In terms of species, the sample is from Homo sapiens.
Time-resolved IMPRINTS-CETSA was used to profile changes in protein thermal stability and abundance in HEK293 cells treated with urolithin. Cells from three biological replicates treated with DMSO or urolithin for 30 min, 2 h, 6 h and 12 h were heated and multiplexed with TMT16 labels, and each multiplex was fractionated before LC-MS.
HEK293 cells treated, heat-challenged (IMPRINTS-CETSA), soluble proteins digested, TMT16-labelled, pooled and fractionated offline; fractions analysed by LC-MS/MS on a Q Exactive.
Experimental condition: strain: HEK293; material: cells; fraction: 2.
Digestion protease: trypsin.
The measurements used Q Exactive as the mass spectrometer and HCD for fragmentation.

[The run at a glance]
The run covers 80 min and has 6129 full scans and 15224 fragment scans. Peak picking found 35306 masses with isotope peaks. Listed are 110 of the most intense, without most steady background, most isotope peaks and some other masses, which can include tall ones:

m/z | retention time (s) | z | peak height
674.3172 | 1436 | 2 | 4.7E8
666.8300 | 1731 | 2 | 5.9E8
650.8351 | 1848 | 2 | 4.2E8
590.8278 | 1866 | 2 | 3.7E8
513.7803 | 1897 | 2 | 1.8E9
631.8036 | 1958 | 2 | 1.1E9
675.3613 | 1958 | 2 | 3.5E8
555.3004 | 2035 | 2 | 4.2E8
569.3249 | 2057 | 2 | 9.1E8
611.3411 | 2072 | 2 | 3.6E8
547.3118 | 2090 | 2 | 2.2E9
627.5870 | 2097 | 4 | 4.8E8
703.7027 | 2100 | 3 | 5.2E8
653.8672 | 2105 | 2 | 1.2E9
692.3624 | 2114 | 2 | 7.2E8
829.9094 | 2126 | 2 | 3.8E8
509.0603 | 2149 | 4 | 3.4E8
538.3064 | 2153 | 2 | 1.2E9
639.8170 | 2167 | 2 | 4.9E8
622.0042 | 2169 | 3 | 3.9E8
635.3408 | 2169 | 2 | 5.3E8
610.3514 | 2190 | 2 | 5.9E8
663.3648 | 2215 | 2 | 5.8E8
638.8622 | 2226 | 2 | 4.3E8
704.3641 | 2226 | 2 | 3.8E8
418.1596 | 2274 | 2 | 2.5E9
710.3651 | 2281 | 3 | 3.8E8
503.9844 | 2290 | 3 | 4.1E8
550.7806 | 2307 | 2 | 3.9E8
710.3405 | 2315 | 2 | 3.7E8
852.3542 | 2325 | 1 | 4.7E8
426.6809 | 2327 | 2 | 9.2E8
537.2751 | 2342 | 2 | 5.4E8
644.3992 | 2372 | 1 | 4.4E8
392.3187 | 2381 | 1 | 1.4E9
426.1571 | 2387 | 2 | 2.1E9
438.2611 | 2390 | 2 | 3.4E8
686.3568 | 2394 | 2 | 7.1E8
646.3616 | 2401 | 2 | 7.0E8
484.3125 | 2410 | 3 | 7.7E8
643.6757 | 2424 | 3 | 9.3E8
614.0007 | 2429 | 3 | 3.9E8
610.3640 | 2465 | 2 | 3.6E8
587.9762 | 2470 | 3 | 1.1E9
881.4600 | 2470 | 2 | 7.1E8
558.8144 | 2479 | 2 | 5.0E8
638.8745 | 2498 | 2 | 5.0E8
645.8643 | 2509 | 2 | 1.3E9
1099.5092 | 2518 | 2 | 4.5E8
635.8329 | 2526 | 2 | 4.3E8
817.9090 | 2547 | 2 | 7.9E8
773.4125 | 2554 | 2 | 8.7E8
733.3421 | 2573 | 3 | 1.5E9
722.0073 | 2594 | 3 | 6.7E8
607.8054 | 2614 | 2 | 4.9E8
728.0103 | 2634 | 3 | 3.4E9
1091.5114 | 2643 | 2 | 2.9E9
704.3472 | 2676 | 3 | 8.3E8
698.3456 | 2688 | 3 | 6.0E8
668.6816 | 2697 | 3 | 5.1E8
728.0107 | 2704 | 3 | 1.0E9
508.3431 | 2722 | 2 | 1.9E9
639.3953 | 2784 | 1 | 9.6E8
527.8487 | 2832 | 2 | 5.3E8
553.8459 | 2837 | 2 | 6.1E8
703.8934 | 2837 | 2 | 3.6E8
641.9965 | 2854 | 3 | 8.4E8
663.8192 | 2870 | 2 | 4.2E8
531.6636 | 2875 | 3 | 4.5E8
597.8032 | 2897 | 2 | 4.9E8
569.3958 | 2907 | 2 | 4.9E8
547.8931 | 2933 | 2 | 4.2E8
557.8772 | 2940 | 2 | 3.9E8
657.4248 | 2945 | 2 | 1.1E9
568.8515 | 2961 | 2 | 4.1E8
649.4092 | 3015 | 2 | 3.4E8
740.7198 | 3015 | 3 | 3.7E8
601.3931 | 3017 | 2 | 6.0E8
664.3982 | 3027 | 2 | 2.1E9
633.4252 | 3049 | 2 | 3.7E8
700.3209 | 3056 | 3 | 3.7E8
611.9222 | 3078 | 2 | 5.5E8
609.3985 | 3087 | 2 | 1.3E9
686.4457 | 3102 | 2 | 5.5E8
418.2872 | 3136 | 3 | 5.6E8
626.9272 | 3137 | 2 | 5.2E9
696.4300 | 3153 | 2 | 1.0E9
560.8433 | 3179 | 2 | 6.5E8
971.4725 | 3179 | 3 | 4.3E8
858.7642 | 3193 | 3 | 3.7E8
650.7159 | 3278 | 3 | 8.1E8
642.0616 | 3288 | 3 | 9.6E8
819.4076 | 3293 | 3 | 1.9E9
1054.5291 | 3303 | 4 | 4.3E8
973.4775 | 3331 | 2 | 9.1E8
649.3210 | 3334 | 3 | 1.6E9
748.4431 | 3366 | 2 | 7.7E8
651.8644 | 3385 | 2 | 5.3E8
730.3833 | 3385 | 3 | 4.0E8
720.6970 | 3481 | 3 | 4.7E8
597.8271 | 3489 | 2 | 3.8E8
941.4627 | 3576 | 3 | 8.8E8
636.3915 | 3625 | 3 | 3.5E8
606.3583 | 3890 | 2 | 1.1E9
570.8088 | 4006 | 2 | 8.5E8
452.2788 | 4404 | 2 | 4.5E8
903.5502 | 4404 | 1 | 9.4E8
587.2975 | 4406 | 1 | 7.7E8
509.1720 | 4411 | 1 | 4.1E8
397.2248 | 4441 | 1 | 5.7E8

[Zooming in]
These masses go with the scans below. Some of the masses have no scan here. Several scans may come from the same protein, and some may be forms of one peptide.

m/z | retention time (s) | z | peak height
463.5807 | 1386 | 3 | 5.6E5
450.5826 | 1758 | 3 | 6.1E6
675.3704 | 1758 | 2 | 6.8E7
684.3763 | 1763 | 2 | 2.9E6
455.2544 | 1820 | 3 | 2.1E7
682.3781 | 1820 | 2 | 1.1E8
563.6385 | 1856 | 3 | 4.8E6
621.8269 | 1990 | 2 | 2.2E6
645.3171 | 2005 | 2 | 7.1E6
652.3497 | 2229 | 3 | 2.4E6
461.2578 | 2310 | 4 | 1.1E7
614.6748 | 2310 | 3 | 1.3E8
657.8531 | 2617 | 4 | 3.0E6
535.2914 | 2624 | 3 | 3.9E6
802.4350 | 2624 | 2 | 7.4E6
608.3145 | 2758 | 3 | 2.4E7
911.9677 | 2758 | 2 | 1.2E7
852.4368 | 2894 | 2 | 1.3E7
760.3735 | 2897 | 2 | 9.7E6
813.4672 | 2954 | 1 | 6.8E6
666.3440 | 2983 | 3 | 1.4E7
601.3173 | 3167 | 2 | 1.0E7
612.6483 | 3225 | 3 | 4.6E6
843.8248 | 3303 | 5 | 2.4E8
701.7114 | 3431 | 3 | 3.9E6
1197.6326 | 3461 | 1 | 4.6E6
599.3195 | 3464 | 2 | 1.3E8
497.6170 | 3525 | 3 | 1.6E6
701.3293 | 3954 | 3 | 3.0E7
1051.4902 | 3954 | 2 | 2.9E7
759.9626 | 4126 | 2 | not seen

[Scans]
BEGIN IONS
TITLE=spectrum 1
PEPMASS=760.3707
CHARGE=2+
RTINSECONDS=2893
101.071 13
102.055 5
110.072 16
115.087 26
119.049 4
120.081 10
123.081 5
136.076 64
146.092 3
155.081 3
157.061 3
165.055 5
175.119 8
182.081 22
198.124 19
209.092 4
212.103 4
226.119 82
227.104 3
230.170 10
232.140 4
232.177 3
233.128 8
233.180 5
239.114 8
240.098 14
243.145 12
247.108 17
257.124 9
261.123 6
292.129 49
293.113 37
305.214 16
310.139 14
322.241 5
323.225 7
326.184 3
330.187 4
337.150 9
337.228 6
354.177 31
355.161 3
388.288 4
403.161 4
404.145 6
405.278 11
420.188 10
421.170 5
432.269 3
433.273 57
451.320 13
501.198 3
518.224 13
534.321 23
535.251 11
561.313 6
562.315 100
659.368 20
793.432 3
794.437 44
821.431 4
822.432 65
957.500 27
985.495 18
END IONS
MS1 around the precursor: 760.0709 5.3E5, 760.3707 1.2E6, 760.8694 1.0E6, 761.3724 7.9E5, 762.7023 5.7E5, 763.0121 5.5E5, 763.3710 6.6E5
What it could be:
  (tmtpro)-QEPYYPQQY (99%)
Source protein: RNA guanine-N7 methyltransferase activating subunit (RAMAC, Q9BTL3) (or a close relative)
Peak annotations:
imm Q 101.071
imm E 102.055
imm Y 136.076
y1 182.081
internal PQ-CO 198.124
internal EP-H2O 209.092
internal PQ 226.119
internal EP 227.104
internal PY-CO 233.128
internal QQ 257.124
internal PY 261.123
y2-H2O 292.129
y2-NH3 293.113
tag ion 305.214
y2 310.139
internal PQQ 354.177
a1 405.278
y3-H2O 420.188
y3-NH3 421.170
b1 433.273
y4-NH3 518.224
a2 534.321
y4 535.251
b2 562.315
b3 659.368
a4 794.437
b4 822.432
a5 957.500
b5 985.495

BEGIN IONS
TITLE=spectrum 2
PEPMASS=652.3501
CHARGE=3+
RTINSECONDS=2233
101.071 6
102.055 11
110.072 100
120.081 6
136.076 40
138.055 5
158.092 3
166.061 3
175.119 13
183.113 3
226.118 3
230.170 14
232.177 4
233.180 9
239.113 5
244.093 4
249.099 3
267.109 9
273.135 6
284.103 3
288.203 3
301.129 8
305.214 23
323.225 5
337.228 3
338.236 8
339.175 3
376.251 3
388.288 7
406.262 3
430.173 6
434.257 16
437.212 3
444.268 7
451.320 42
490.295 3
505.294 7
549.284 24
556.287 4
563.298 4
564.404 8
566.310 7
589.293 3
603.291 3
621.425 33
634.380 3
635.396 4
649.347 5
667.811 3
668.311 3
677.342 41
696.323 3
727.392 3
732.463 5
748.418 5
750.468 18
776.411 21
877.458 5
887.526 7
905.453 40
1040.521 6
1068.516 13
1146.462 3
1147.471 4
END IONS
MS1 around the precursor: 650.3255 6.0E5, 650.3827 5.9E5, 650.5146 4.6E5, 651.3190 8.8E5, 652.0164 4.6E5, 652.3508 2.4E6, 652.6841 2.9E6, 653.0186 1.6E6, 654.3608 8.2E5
What it could be:
  (tmtpro)-EDQVEYHEGLK(tmtpro) (99%)
Source protein: Dedicator of cytokinesis protein 11 (DOCK11, Q5JSL3)
Peak annotations:
imm Q 101.071
imm E 102.055
imm H 110.072
imm Y 136.076
internal HE-CO 239.113
internal DQ 244.093
internal HE-H2O 249.099
internal HE 267.109
internal YH-CO 273.135
internal YH 301.129
tag ion 305.214
a1 406.262
internal EYH 430.173
b1 434.257
internal HEGL 437.212
y5++ 444.268
y1 451.320
b2 549.284
y2 564.404
b7++ 603.291
y3 621.425
a3 649.347
b8++ 667.811
b8++ isotope 668.311
b3 677.342
b9++ 696.323
y4-H2O 732.463
a4 748.418
y4 750.468
b4 776.411
a5 877.458
y5 887.526
b5 905.453
a6 1040.521
b6 1068.516

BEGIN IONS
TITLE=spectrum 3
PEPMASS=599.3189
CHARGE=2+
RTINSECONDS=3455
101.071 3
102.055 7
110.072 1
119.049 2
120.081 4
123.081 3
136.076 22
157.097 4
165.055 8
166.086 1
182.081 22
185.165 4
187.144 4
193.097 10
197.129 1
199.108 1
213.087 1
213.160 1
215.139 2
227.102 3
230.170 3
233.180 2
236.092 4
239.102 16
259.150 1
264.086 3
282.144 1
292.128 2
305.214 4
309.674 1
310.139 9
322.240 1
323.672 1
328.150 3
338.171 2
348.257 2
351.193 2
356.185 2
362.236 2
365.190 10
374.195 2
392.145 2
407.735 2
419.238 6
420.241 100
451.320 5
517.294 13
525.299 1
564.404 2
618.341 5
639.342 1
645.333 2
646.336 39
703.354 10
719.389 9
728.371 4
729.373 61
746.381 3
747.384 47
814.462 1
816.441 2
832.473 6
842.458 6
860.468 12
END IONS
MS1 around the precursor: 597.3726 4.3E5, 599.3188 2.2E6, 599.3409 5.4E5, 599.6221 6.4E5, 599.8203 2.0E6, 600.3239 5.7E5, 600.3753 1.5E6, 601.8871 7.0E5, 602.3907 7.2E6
What it could be:
  (tmtpro)-DPETLVGY (99%)
Source protein: Fatty acid synthase (FASN, P49327)
Peak annotations:
imm E 102.055
imm Y 136.076
internal VG 157.097
y1 182.081
internal LV-CO 185.165
internal TL-CO 187.144
internal TL-H2O 197.129
internal PE-CO 199.108
internal LV 213.160
internal TL 215.139
internal PE 227.102
y2 239.102
tag ion 305.214
internal PET-H2O 310.139
internal PET 328.150
y3 338.171
b1 420.241
b2 517.294
a3 618.341
b3 646.336
a4 719.389
b4-H2O 729.373
b4 747.384
a5 832.473
b5-H2O 842.458
b5 860.468

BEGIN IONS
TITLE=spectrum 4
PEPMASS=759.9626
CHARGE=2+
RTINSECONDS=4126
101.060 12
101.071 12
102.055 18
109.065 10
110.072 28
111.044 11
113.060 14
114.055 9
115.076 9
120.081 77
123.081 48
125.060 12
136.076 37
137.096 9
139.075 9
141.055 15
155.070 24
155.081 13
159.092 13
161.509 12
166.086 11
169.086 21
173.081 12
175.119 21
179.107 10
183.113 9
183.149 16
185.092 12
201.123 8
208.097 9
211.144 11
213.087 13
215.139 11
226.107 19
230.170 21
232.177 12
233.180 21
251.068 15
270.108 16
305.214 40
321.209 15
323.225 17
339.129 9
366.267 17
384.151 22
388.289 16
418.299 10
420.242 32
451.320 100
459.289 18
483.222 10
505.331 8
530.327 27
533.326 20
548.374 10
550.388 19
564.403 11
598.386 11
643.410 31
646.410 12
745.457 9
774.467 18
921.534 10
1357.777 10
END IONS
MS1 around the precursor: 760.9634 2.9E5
What it could be:
  (tmtpro)-DLLQFFK(tmtpro) (98%)
Source protein: Ubiquitin carboxyl-terminal hydrolase 7 (USP7, Q93009)
Peak annotations:
imm Q 101.071
imm F 120.081
tag ion 305.214
b1 420.242
y1 451.320
a2 505.331
b2 533.326
y2 598.386
b3 646.410
y3 745.457
b4 774.467
b5 921.534

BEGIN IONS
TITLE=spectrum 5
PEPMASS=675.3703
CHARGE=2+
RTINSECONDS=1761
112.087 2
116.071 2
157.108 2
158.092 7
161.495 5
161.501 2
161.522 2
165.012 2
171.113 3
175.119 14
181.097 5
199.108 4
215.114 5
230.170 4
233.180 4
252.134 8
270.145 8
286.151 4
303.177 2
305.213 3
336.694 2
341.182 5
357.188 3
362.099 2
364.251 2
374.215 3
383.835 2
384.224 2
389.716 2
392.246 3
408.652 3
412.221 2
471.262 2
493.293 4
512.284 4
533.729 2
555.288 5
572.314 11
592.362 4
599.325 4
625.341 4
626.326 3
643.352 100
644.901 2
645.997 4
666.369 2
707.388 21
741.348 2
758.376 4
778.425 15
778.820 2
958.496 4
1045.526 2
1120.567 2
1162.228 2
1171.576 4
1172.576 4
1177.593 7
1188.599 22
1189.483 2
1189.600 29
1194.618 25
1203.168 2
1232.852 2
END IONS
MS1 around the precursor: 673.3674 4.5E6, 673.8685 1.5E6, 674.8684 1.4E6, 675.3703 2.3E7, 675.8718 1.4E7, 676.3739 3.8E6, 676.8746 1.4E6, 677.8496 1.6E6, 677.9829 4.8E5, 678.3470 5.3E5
What it could be:
  (tmtpro)-STVDAPTAAGR (99%)
Source protein: T-complex protein 1 subunit eta (CCT7, Q99832)
Peak annotations:
imm R-NH3 112.087
y1-H2O 157.108
y1-NH3 158.092
internal PT-CO 171.113
y1 175.119
internal PT-H2O 181.097
internal PT 199.108
y2-NH3 215.114
internal APT-H2O 252.134
internal APT 270.145
y3-NH3 286.151
y3 303.177
tag ion 305.213
internal APTA 341.182
y4-NH3 357.188
a1 364.251
y4 374.215
b1 392.246
b2 493.293
y6-NH3 555.288
y6 572.314
b3 592.362
y7-H2O 625.341
y7-NH3 626.326
y7 643.352
precursor-H2O++ 666.369
b4 707.388
y8-NH3 741.348
y8 758.376
b5 778.425
y10 958.496

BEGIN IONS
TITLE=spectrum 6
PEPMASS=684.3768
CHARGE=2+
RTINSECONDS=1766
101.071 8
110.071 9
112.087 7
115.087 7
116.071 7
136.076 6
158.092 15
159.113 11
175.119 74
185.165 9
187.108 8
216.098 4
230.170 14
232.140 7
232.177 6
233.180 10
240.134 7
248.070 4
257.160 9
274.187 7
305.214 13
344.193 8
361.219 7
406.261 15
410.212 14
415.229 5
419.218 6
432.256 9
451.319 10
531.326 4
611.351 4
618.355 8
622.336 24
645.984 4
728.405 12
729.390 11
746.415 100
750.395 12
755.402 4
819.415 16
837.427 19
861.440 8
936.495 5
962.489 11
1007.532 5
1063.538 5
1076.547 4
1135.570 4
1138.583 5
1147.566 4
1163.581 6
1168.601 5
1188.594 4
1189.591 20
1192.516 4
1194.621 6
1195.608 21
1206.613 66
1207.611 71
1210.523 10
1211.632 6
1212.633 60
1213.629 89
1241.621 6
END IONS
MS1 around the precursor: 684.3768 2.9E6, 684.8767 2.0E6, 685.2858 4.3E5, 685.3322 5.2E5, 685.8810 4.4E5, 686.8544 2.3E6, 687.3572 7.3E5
What it could be: unknown

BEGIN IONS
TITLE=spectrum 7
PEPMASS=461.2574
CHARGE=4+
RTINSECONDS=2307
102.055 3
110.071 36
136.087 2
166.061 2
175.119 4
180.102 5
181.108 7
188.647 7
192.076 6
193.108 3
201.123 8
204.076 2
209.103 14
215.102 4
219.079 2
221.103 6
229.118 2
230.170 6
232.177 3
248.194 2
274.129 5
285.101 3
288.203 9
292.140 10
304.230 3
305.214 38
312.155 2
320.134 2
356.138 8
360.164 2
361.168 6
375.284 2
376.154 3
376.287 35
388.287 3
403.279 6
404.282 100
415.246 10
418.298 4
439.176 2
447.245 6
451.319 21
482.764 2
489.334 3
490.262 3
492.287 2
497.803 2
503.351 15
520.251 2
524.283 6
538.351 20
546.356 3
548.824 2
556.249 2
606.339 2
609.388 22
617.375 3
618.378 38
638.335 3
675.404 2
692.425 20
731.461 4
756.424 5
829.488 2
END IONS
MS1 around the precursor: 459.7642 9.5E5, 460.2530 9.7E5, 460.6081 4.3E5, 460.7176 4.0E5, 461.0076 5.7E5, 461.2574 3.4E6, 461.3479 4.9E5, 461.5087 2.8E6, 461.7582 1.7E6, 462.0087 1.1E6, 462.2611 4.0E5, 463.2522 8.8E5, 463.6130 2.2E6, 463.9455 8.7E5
What it could be:
  (tmtpro)-VVDLM(ox)AHM(ox)ASK(tmtpro) (99%)
Source protein: Glyceraldehyde-3-phosphate dehydrogenase (GAPDH, P04406)
Peak annotations:
imm H 110.071
internal AH-CO 181.108
internal DL-CO 201.123
internal AH 209.103
internal VD 215.102
internal M(ox)A 219.079
internal DL 229.118
internal HM(ox) 285.101
tag ion 305.214
internal M(ox)AH 356.138
internal DLM(ox) 376.154
a1 376.287
b1 404.282
y5-CH4SO++ 415.246
y5++ 447.245
y1 451.319
y6++ 482.764
b2 503.351
y2 538.351
y3 609.388
b3 618.378
y4-CH4SO 692.425
b4 731.461
y4 756.424
y5-CH4SO 829.488

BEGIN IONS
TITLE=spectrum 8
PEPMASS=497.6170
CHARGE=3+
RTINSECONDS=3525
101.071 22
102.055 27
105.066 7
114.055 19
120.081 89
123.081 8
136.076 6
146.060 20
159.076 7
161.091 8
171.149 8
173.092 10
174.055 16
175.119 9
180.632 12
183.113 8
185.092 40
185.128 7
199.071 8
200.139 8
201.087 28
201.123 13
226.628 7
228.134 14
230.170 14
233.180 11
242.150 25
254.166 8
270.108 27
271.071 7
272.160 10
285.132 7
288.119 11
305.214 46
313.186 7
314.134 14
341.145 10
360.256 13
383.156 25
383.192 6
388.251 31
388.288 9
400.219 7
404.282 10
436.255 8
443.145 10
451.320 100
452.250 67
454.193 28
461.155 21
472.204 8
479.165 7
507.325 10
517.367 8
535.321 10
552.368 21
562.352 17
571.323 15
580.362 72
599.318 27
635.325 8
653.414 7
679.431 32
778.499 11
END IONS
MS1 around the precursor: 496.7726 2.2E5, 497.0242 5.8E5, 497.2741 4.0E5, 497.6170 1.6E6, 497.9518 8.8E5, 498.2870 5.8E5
What it could be:
  (ac)-AAESALQVVEK(tmtpro) (99%)
Source protein: Elongin-A (ELOA, Q14241)
Peak annotations:
imm Q 101.071
imm E 102.055
b1 114.055
b2 185.092
internal AES-H2O 270.108
internal SAL 272.160
internal AES 288.119
tag ion 305.214
internal ALQ 313.186
b3 314.134
b4-H2O 383.156
internal SALQ 400.219
y9+++ 436.255
y1 451.320
b5-H2O 454.193
b5 472.204
y2-H2O 562.352
y2 580.362
y3 679.431
y4 778.499

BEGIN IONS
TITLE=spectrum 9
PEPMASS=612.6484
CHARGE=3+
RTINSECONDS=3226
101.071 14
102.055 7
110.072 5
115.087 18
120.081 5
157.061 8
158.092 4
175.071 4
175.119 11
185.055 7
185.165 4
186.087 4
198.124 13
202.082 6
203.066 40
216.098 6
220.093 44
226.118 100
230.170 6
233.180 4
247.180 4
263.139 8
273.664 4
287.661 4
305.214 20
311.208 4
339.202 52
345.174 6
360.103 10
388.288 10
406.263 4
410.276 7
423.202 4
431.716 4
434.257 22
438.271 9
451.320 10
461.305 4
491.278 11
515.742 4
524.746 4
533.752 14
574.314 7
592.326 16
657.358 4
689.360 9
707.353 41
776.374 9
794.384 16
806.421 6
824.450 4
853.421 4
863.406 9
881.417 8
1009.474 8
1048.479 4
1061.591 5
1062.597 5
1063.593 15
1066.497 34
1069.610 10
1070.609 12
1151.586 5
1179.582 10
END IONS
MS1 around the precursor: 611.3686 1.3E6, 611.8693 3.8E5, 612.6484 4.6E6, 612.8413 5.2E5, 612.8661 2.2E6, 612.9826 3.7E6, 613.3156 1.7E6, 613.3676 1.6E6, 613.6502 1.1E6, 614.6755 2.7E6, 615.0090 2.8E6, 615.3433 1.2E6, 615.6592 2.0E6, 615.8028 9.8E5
What it could be:
  (tmtpro)-EGTDSSQGIPQLVSN (99%)
Source protein: T-complex protein 1 subunit eta (CCT7, Q99832)
Peak annotations:
imm Q 101.071
imm E 102.055
y2-H2O 202.082
y2-NH3 203.066
y2 220.093
tag ion 305.214
internal IPQ 339.202
a1 406.263
b1 434.257
internal PQLV 438.271
b2 491.278
b3-H2O 574.314
b3 592.326
y6 657.358
b4 707.353
b5-H2O 776.374
b5 794.384
a6 853.421
b6-H2O 863.406
b6 881.417
b7 1009.474
b8-H2O 1048.479
b8 1066.497
a9 1151.586
b9 1179.582

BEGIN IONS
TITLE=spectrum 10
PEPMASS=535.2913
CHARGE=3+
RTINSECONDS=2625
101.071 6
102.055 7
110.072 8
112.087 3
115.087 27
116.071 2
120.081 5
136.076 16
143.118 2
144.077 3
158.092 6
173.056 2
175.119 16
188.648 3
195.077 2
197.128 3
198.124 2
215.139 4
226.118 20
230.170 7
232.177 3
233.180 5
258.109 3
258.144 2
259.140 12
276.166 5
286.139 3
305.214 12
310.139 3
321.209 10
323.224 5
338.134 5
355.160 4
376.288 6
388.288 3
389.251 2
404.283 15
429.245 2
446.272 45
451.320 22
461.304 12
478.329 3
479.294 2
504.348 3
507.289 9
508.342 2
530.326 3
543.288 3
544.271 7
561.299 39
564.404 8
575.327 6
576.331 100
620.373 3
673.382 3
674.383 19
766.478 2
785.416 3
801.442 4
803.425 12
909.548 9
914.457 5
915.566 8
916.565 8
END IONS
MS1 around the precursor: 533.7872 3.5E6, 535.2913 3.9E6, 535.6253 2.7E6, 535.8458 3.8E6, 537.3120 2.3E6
What it could be:
  (tmtpro)-VGDPQELN(deam)GITR (99%)
Source protein: Fatty acid synthase (FASN, P49327)
Peak annotations:
imm Q 101.071
imm E 102.055
imm R-NH3 112.087
y1-NH3 158.092
internal GD 173.056
y1 175.119
internal IT-H2O 197.128
internal PQ-CO 198.124
internal IT 215.139
internal PQ 226.118
internal QE 258.109
y2-NH3 259.140
y2 276.166
internal LN(deam)G 286.139
tag ion 305.214
internal PQE 355.160
a1 376.288
y3 389.251
b1 404.283
y4-NH3 429.245
y4 446.272
b2 461.304
y5-H2O 543.288
y5-NH3 544.271
y5 561.299
b3 576.331
b4 673.382
y6 674.383
y7-H2O 785.416
b5 801.442
y7 803.425
y8-NH3 914.457

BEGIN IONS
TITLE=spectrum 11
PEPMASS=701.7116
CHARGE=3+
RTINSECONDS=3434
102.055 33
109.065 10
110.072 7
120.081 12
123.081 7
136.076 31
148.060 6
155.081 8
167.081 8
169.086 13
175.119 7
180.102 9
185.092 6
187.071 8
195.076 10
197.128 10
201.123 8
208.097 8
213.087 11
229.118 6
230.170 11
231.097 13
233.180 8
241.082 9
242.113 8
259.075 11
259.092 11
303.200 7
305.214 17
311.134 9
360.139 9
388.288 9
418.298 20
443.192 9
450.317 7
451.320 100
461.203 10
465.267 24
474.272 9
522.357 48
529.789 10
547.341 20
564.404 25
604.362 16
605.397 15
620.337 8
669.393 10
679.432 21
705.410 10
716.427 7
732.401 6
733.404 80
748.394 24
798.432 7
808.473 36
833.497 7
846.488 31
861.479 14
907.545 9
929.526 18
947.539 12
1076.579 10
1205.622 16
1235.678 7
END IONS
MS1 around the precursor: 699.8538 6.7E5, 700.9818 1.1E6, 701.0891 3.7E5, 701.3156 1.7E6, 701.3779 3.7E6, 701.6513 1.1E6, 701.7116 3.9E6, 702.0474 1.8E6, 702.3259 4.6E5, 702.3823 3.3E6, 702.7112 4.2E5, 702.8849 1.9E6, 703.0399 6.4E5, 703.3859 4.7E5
What it could be:
  (tmtpro)-LEGELTEEVEM(ox)AK(tmtpro) selected as M+1 (99%)
Source protein: Structural maintenance of chromosomes protein 1A (SMC1A, Q14683)
Peak annotations:
imm E 102.055
tag ion 305.214
internal TEE 360.139
b1 418.298
y1 451.320
y2 522.357
b2 547.341
b3 604.362
y3-CH4SO 605.397
y3 669.393
a4 705.410
b4 733.404
y4 798.432
b5 846.488
b6-H2O 929.526
b6 947.539
b7 1076.579
b8 1205.622

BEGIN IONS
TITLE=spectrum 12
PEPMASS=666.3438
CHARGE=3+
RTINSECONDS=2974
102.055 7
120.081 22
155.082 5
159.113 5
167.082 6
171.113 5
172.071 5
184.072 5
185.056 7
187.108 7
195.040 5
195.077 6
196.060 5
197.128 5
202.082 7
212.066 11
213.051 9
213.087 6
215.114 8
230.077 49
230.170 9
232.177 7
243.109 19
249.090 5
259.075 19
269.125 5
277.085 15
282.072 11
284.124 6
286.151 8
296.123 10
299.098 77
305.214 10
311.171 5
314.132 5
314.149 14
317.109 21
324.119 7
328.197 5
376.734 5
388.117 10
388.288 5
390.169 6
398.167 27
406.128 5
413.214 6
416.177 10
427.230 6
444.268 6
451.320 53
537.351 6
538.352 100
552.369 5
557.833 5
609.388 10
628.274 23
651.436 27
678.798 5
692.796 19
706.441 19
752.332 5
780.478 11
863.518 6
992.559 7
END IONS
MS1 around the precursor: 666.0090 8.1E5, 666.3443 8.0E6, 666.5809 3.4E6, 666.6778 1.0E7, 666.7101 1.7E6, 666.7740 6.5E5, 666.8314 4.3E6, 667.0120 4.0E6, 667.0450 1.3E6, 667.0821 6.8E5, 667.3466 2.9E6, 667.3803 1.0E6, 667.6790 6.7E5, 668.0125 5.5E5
What it could be:
  NDSVVAGGGAIEM(ox)ELSK(tmtpro) (90%)
Source protein: T-complex protein 1 subunit eta (CCT7, Q99832)
Peak annotations:
imm E 102.055
internal SV-CO 159.113
internal VA 171.113
internal GGG 172.071
internal SV 187.108
a2 202.082
b2-H2O 212.066
b2-NH3 213.051
b2 230.077
internal AGGG 243.109
internal EM(ox)-CO 249.090
internal EM(ox)-H2O 259.075
internal EM(ox) 277.085
b3-H2O 299.098
tag ion 305.214
b3 317.109
internal EM(ox)E-H2O 388.117
internal IEM(ox) 390.169
b4-H2O 398.167
internal EM(ox)E 406.128
b4 416.177
y1 451.320
y2 538.352
y3 651.436
y4 780.478
y5-CH4SO 863.518
y6-CH4SO 992.559

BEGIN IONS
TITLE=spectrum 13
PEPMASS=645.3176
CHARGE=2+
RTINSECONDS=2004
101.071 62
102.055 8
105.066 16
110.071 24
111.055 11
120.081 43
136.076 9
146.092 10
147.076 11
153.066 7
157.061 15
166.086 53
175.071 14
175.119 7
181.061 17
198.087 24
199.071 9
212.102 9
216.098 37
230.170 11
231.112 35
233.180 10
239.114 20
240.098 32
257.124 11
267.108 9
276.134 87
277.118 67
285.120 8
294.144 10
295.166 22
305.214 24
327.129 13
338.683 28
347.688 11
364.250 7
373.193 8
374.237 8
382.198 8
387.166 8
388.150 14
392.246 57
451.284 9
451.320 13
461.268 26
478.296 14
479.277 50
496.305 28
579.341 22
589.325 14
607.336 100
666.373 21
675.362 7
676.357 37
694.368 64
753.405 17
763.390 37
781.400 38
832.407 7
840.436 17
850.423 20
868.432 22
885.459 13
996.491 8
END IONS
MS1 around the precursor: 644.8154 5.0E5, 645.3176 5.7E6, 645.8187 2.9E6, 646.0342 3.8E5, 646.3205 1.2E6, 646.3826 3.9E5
What it could be:
  (tmtpro)-SSQSSSQQF (99%)
Source protein: Probable ATP-dependent RNA helicase DDX17 (DDX17, Q92841)
Peak annotations:
imm Q 101.071
imm F 120.081
internal SS-CO 147.076
internal SS-H2O 157.061
y1 166.086
internal SS 175.071
internal SQ-H2O 198.087
internal SQ 216.098
internal QQ 257.124
y2-H2O 276.134
y2-NH3 277.118
y2 294.144
tag ion 305.214
a1 364.250
b1 392.246
a2 451.284
b2-H2O 461.268
b2 479.277
a3 579.341
b3-H2O 589.325
b3 607.336
a4 666.373
b4-H2O 676.357
b4 694.368
a5 753.405
b5-H2O 763.390
b5 781.400
a6 840.436
b6-H2O 850.423
b6 868.432
b7 996.491

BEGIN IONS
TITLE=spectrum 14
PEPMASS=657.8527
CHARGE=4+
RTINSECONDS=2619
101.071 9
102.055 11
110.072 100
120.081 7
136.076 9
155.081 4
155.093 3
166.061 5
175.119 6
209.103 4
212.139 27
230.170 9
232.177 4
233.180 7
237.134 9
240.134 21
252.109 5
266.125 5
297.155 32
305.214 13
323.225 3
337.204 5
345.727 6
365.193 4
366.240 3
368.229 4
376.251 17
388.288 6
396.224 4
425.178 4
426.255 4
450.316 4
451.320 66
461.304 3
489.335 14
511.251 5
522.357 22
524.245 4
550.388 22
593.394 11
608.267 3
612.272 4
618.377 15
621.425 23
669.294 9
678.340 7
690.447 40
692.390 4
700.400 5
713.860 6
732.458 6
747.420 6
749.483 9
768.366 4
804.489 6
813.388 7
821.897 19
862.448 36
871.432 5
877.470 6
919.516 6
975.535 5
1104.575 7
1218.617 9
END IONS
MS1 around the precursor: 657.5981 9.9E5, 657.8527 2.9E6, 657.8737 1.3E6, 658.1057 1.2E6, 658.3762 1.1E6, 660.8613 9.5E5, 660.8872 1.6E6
What it could be:
  (tmtpro)-ALEEDIENHATDVHQAVK(tmtpro) selected as M+1 (99%)
Source protein: Isoform 2 of Microtubule-actin cross-linking factor 1, isoforms 1/2/3/4/5 (MACF1, Q9UPN3-2) (or a close relative)
Peak annotations:
imm Q 101.071
imm E 102.055
imm H 110.072
internal HA 209.103
internal VH 237.134
internal NH 252.109
internal HQ 266.125
tag ion 305.214
internal VHQ 365.193
b1 376.251
internal HATD 425.178
y1 451.320
b2 489.335
y2 550.388
b3 618.377
y3 621.425
b9++ 678.340
b10++ 713.860
y4-NH3 732.458
b4 747.420
y4 749.483
b12-NH3++ 813.388
b12++ 821.897
b5 862.448
b13++ 871.432
b6 975.535
b7 1104.575
b8 1218.617

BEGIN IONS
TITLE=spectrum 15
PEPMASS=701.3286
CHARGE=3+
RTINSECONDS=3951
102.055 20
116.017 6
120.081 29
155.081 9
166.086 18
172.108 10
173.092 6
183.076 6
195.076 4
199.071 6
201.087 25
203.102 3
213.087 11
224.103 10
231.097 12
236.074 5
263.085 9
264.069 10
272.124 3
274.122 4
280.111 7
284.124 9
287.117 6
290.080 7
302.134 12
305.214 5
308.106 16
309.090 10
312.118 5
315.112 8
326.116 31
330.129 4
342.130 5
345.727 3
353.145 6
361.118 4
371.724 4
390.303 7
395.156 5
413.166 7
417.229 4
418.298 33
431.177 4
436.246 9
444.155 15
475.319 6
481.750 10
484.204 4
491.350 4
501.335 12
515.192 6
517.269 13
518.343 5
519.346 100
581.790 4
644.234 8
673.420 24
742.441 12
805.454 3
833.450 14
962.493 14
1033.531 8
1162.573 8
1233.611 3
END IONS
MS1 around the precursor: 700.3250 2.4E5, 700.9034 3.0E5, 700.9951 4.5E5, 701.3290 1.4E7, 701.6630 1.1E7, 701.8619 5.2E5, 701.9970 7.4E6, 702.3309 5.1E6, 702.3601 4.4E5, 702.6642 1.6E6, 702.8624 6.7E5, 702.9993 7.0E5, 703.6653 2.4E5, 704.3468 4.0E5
What it could be:
  (tmtpro)-LTPGC(cam)EAEAETEAIC(cam)F (99%)
Source protein: Fatty acid synthase (FASN, P49327)
Peak annotations:
imm E 102.055
imm F 120.081
internal PG 155.081
y1 166.086
internal EA-CO 173.092
internal EA-H2O 183.076
internal EA 201.087
internal ET-CO 203.102
internal ET-H2O 213.087
internal ET 231.097
internal AEA 272.124
internal IC(cam) 274.122
internal AET-H2O 284.124
internal C(cam)E 290.080
internal AET 302.134
tag ion 305.214
y2-H2O 308.106
internal EAE-H2O 312.118
internal PGC(cam) 315.112
y2 326.116
internal EAE 330.129
internal C(cam)EA 361.118
a1 390.303
b1 418.298
internal EAET 431.177
internal PGC(cam)E 444.155
a2 491.350
b2-H2O 501.335
internal PGC(cam)EA 515.192
b2 519.346
internal PGC(cam)EAE 644.234
b4 673.420
a5 805.454
b5 833.450
b6 962.493
b7 1033.531
b8 1162.573
b9 1233.611

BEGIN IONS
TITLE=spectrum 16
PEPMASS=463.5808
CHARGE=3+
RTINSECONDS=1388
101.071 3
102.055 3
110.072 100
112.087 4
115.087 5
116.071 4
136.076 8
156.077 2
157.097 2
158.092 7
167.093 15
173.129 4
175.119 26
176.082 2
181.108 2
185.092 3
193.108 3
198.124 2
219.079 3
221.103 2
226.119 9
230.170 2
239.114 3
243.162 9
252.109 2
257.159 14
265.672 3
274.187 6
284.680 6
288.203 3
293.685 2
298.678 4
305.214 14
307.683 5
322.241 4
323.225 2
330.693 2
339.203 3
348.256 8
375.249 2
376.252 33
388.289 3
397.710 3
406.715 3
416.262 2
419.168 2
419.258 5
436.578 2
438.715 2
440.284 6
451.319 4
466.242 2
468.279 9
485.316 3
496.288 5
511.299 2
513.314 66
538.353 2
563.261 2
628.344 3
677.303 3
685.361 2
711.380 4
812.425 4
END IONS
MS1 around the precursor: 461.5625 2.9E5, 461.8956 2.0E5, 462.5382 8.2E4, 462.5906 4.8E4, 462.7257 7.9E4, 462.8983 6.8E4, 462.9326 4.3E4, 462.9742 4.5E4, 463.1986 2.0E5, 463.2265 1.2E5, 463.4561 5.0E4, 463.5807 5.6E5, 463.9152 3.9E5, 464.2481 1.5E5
What it could be:
  (tmtpro)-AHTM(ox)DPQLR (99%)
Source protein: Fatty acid synthase (FASN, P49327)
Peak annotations:
imm Q 101.071
imm H 110.072
imm R-NH3 112.087
y1-NH3 158.092
y1 175.119
internal PQ-CO 198.124
internal HT-H2O 221.103
internal PQ 226.119
internal HT 239.114
b2++ 257.159
y2 288.203
b3-H2O++ 298.678
tag ion 305.214
b3++ 307.683
internal PQL 339.203
a1 348.256
b1 376.252
y3 416.262
b5++ 438.715
a2 485.316
y4-NH3 496.288
b2 513.314
y5 628.344
y6-CH4SO 711.380
y7-CH4SO 812.425

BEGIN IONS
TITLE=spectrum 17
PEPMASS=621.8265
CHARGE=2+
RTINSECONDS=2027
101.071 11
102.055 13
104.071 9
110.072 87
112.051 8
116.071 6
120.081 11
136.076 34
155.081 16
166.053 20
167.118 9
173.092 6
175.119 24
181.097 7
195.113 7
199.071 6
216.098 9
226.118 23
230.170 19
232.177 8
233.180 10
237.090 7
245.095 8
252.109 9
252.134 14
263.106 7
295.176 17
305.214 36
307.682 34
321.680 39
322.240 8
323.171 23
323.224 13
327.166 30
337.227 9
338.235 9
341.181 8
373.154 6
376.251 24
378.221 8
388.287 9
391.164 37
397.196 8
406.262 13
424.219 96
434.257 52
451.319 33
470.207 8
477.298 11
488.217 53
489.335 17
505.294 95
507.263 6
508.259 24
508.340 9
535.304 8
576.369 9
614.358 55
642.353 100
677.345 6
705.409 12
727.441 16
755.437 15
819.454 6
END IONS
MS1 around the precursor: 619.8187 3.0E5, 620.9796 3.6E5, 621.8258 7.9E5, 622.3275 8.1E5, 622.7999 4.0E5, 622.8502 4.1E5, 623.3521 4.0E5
What it could be:
  (tmtpro)-EAHLPPGAM(ox) (99%)
Source protein: Fatty acid synthase (FASN, P49327)
Peak annotations:
imm E 102.055
imm H 110.072
internal PG 155.081
y1 166.053
internal PP-CO 167.118
y2-CH4SO 173.092
internal PP 195.113
internal PGA 226.118
y2 237.090
internal PPG 252.134
tag ion 305.214
internal PPGA 323.171
y4-CH4SO 327.166
y4-H2O 373.154
b4++ 378.221
y4 391.164
a1 406.262
y5-CH4SO 424.219
b1 434.257
a2 477.298
y5 488.217
b2 505.294
a3 614.358
b3 642.353
a4 727.441
b4 755.437

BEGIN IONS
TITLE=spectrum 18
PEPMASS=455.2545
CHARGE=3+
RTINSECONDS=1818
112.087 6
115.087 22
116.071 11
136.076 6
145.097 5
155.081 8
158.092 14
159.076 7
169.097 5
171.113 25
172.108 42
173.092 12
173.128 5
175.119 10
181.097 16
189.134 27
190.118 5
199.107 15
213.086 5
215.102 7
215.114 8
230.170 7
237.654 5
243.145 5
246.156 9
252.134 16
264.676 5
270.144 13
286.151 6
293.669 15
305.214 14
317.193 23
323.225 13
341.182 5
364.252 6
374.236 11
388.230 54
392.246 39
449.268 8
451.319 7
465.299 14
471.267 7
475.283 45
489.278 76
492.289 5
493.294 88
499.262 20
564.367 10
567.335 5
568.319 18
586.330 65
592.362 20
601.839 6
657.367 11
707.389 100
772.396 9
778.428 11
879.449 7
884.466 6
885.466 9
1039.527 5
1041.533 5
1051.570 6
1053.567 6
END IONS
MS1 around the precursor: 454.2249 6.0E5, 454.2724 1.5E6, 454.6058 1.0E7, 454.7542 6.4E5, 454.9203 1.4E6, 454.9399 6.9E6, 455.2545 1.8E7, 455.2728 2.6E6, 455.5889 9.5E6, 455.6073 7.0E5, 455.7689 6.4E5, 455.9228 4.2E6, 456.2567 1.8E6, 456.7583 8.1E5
Compared with scan 5, this peptide measures about 14.02 Da heavier. The peaks in common include scan 5's b1, b2, b3, b4 and b5. Shifted by that mass: scan 5's y1 to 189.134, y3 to 317.193, y4 to 388.230, y6 to 586.330, y7 to 657.367.
What it could be:
  (tmtpro)-STVDAPTAAGR(me) (85%)
Source protein: T-complex protein 1 subunit eta (CCT7, Q99832)
Peak annotations:
internal TA-CO 145.097
internal TA-H2O 155.081
internal AP 169.097
internal PT-CO 171.113
y1-NH3 172.108
internal TA 173.092
internal PT-H2O 181.097
y1 189.134
internal PT 199.107
internal VD 215.102
y2 246.156
internal APT-H2O 252.134
internal APT 270.144
y6++ 293.669
tag ion 305.214
y3 317.193
internal APTA 341.182
a1 364.252
y4 388.230
b1 392.246
a2 465.299
y5-H2O 471.267
b2-H2O 475.283
y5 489.278
b2 493.294
a3 564.367
y6-H2O 568.319
y6 586.330
b3 592.362
y7 657.367
b4 707.389
y8 772.396
b5 778.428

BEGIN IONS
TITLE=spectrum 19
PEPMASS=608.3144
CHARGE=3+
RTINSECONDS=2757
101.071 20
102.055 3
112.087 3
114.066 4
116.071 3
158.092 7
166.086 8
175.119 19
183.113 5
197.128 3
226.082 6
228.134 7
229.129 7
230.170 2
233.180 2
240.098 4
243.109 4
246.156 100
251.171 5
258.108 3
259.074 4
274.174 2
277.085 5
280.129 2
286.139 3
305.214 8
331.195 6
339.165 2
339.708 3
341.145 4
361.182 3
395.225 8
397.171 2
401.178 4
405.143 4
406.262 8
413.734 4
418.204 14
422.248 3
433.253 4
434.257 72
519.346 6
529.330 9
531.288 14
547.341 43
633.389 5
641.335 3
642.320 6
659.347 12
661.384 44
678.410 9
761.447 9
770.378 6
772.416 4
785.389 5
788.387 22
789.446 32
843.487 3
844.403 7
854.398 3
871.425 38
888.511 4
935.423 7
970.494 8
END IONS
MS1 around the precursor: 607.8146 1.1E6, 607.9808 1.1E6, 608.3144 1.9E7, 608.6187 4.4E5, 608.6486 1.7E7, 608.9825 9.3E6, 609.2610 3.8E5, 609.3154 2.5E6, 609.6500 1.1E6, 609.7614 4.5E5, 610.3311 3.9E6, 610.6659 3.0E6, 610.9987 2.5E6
What it could be:
  (tmtpro)-ELNQVM(ox)EQLGDAR (99%)
Source protein: Structural maintenance of chromosomes protein 1A (SMC1A, Q14683)
Peak annotations:
imm Q 101.071
imm E 102.055
imm R-NH3 112.087
y1-NH3 158.092
y1 175.119
internal LN 228.134
y2-NH3 229.129
internal EQ-H2O 240.098
internal NQ 243.109
y2 246.156
internal EQ 258.108
internal M(ox)E-H2O 259.074
internal M(ox)E 277.085
internal LGD 286.139
tag ion 305.214
y3 361.182
y4-NH3 401.178
internal M(ox)EQ 405.143
a1 406.262
y4 418.204
b1 434.257
a2 519.346
b2-H2O 529.330
y5 531.288
b2 547.341
a3 633.389
y6-H2O 641.335
y6-NH3 642.320
y6 659.347
b3 661.384
a4 761.447
y7-H2O 770.378
b4-NH3 772.416
y7 788.387
b4 789.446
y8-CH4SO 871.425
b5 888.511
y8 935.423
y9-CH4SO 970.494

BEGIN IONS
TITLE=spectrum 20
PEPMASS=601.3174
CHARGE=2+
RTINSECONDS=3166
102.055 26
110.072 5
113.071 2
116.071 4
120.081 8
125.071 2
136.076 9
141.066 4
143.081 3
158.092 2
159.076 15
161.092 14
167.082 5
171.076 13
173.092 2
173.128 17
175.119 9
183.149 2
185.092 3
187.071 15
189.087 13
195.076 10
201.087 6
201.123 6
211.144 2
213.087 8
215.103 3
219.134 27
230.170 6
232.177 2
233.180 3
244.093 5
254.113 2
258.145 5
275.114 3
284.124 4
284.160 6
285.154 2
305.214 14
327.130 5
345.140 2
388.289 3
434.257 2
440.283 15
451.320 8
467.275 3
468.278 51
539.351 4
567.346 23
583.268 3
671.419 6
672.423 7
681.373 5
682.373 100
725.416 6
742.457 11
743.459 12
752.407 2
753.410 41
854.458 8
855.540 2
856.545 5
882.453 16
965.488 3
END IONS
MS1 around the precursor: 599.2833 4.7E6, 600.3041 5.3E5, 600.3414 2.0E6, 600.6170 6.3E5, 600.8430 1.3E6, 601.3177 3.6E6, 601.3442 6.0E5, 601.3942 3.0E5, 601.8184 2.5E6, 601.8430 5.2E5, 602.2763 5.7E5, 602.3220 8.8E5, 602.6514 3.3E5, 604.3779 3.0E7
What it could be:
  (tmtpro)-YVDAETSL (95%)
Source protein: Sodium bicarbonate cotransporter 3 (SLC4A7, Q9Y6M7)
Peak annotations:
imm E 102.055
imm Y 136.076
internal DA-CO 159.076
internal TS-CO 161.092
internal TS-H2O 171.076
internal AE-CO 173.092
internal DA 187.071
internal TS 189.087
internal AE 201.087
y2-H2O 201.123
internal VD 215.103
y2 219.134
tag ion 305.214
a1 440.283
b1 468.278
a2 539.351
b2 567.346
b3 682.373
a4 725.416
b4 753.410
a5 854.458
b5 882.453
b6-H2O 965.488

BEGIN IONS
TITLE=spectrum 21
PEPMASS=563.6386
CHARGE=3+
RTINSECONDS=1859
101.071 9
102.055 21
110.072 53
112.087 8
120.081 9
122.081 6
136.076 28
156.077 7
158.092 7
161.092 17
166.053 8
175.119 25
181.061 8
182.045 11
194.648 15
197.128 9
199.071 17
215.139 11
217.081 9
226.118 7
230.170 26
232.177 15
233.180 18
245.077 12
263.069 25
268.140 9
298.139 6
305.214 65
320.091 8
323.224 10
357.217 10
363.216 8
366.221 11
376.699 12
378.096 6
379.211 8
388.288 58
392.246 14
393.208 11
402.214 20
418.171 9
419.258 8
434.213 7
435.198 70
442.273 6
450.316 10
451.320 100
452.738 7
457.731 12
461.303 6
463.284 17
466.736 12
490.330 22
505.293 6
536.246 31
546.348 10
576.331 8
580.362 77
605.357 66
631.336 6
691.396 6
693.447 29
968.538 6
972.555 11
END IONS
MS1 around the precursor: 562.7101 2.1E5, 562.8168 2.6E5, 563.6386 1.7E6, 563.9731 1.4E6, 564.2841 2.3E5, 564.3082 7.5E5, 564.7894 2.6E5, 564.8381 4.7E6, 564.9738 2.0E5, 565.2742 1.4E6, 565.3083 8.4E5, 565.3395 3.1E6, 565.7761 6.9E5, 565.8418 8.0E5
What it could be:
  K(tmtpro)GDM(ox)DELEK(tmtpro) (95%)
Source protein: Structural maintenance of chromosomes protein 1A (SMC1A, Q14683)
Peak annotations:
imm E 102.055
tag ion 305.214
internal GDM(ox) 320.091
b4++ 376.699
internal DM(ox)D 378.096
b5++ 434.213
y1 451.320
b2 490.330
y2 580.362
b3 605.357
y3 693.447

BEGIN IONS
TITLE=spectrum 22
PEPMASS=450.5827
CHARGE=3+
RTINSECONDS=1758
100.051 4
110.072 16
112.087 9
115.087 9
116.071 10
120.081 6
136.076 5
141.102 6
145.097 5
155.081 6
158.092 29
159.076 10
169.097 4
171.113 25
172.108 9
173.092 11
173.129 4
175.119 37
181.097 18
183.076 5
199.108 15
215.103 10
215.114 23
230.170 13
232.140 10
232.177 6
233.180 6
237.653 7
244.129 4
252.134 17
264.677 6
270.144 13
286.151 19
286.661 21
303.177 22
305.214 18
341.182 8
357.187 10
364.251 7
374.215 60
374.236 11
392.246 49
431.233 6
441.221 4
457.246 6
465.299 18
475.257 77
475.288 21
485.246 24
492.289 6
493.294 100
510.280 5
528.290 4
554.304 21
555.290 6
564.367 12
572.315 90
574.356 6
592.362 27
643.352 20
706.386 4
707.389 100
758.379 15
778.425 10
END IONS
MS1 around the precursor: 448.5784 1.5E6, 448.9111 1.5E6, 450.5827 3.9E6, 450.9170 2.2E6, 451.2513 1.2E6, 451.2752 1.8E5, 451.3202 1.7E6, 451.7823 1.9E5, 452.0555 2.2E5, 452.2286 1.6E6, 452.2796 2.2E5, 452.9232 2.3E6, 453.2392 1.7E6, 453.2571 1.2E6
The same neutral mass as scan 5, at another charge and at about the same time. The peaks in common include that scan's b4, b5, y1, y3, y4, y6, y7 and y8.
What it could be:
  (tmtpro)-STVDAPTAAGR (99%)
Source protein: T-complex protein 1 subunit eta (CCT7, Q99832)
Peak annotations:
imm R-NH3 112.087
internal AP-CO 141.102
internal TA-CO 145.097
internal TA-H2O 155.081
y1-NH3 158.092
internal AP 169.097
internal PT-CO 171.113
internal TA 173.092
y1 175.119
internal PT-H2O 181.097
internal PT 199.108
internal VD 215.103
y2-NH3 215.114
y2 232.140
internal TAA 244.129
internal APT-H2O 252.134
internal APT 270.144
y3-NH3 286.151
y6++ 286.661
y3 303.177
tag ion 305.214
internal APTA 341.182
y4-NH3 357.187
a1 364.251
y4 374.215
b1 392.246
a2 465.299
y5 475.257
b2-H2O 475.288
b2 493.294
y6-H2O 554.304
y6-NH3 555.290
a3 564.367
y6 572.315
b3-H2O 574.356
b3 592.362
y7 643.352
b4 707.389
y8 758.379
b5 778.425

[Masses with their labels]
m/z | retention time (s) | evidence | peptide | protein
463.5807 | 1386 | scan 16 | (tmtpro)-AHTM(ox)DPQLR | FASN
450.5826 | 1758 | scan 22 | (tmtpro)-STVDAPTAAGR | CCT7
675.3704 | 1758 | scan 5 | (tmtpro)-STVDAPTAAGR | CCT7
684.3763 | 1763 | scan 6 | no label | -
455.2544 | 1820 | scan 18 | (tmtpro)-STVDAPTAAGR(me) | CCT7
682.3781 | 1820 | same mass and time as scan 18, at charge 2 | (tmtpro)-STVDAPTAAGR(me) | CCT7
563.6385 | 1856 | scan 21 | K(tmtpro)GDM(ox)DELEK(tmtpro) | SMC1A
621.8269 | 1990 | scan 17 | (tmtpro)-EAHLPPGAM(ox) | FASN
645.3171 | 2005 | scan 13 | (tmtpro)-SSQSSSQQF | DDX17
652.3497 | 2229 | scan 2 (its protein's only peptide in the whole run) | (tmtpro)-EDQVEYHEGLK(tmtpro) | DOCK11 (rests on one peptide)
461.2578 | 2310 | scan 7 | (tmtpro)-VVDLM(ox)AHM(ox)ASK(tmtpro) | GAPDH
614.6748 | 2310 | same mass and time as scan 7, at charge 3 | (tmtpro)-VVDLM(ox)AHM(ox)ASK(tmtpro) | GAPDH
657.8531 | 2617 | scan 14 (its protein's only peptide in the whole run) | (tmtpro)-ALEEDIENHATDVHQAVK(tmtpro) selected as M+1 | MACF1 (or a close relative) (rests on one peptide)
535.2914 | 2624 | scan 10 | (tmtpro)-VGDPQELN(deam)GITR | FASN
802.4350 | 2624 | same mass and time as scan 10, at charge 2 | (tmtpro)-VGDPQELN(deam)GITR | FASN
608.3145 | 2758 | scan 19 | (tmtpro)-ELNQVM(ox)EQLGDAR | SMC1A
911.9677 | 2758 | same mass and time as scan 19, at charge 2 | (tmtpro)-ELNQVM(ox)EQLGDAR | SMC1A
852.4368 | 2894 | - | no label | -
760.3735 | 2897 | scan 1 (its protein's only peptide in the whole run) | (tmtpro)-QEPYYPQQY | RAMAC (or a close relative) (rests on one peptide)
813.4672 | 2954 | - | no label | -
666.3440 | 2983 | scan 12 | NDSVVAGGGAIEM(ox)ELSK(tmtpro) | CCT7
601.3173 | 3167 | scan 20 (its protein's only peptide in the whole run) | (tmtpro)-YVDAETSL | SLC4A7 (rests on one peptide)
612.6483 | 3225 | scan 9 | (tmtpro)-EGTDSSQGIPQLVSN | CCT7
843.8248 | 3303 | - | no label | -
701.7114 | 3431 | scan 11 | (tmtpro)-LEGELTEEVEM(ox)AK(tmtpro) selected as M+1 | SMC1A
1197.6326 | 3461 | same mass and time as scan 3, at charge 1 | (tmtpro)-DPETLVGY | FASN
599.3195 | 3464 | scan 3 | (tmtpro)-DPETLVGY | FASN
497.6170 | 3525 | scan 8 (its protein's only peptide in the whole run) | (ac)-AAESALQVVEK(tmtpro) | ELOA (rests on one peptide)
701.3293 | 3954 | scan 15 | (tmtpro)-LTPGC(cam)EAEAETEAIC(cam)F | FASN
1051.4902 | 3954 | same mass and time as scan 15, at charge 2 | (tmtpro)-LTPGC(cam)EAEAETEAIC(cam)F | FASN
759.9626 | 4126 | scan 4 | (tmtpro)-DLLQFFK(tmtpro) | USP7

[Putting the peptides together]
- Scans 3, 10, 15, 16 and 17: 5 peptides of Fatty acid synthase (FASN, P49327). These scans cover residues 72-80, 123-130, 299-310, 612-620 and 2355-2370 of its 2511 residues.
- Scans 5, 9, 12, 18 and 22: 3 peptides of T-complex protein 1 subunit eta (CCT7, Q99832). These scans cover residues 11-25, 402-418 and 525-535 of its 543 residues.
- Scans 11, 19 and 21: 3 peptides of Structural maintenance of chromosomes protein 1A (SMC1A, Q14683). These scans cover residues 330-338, 455-467 and 476-488 of its 1233 residues.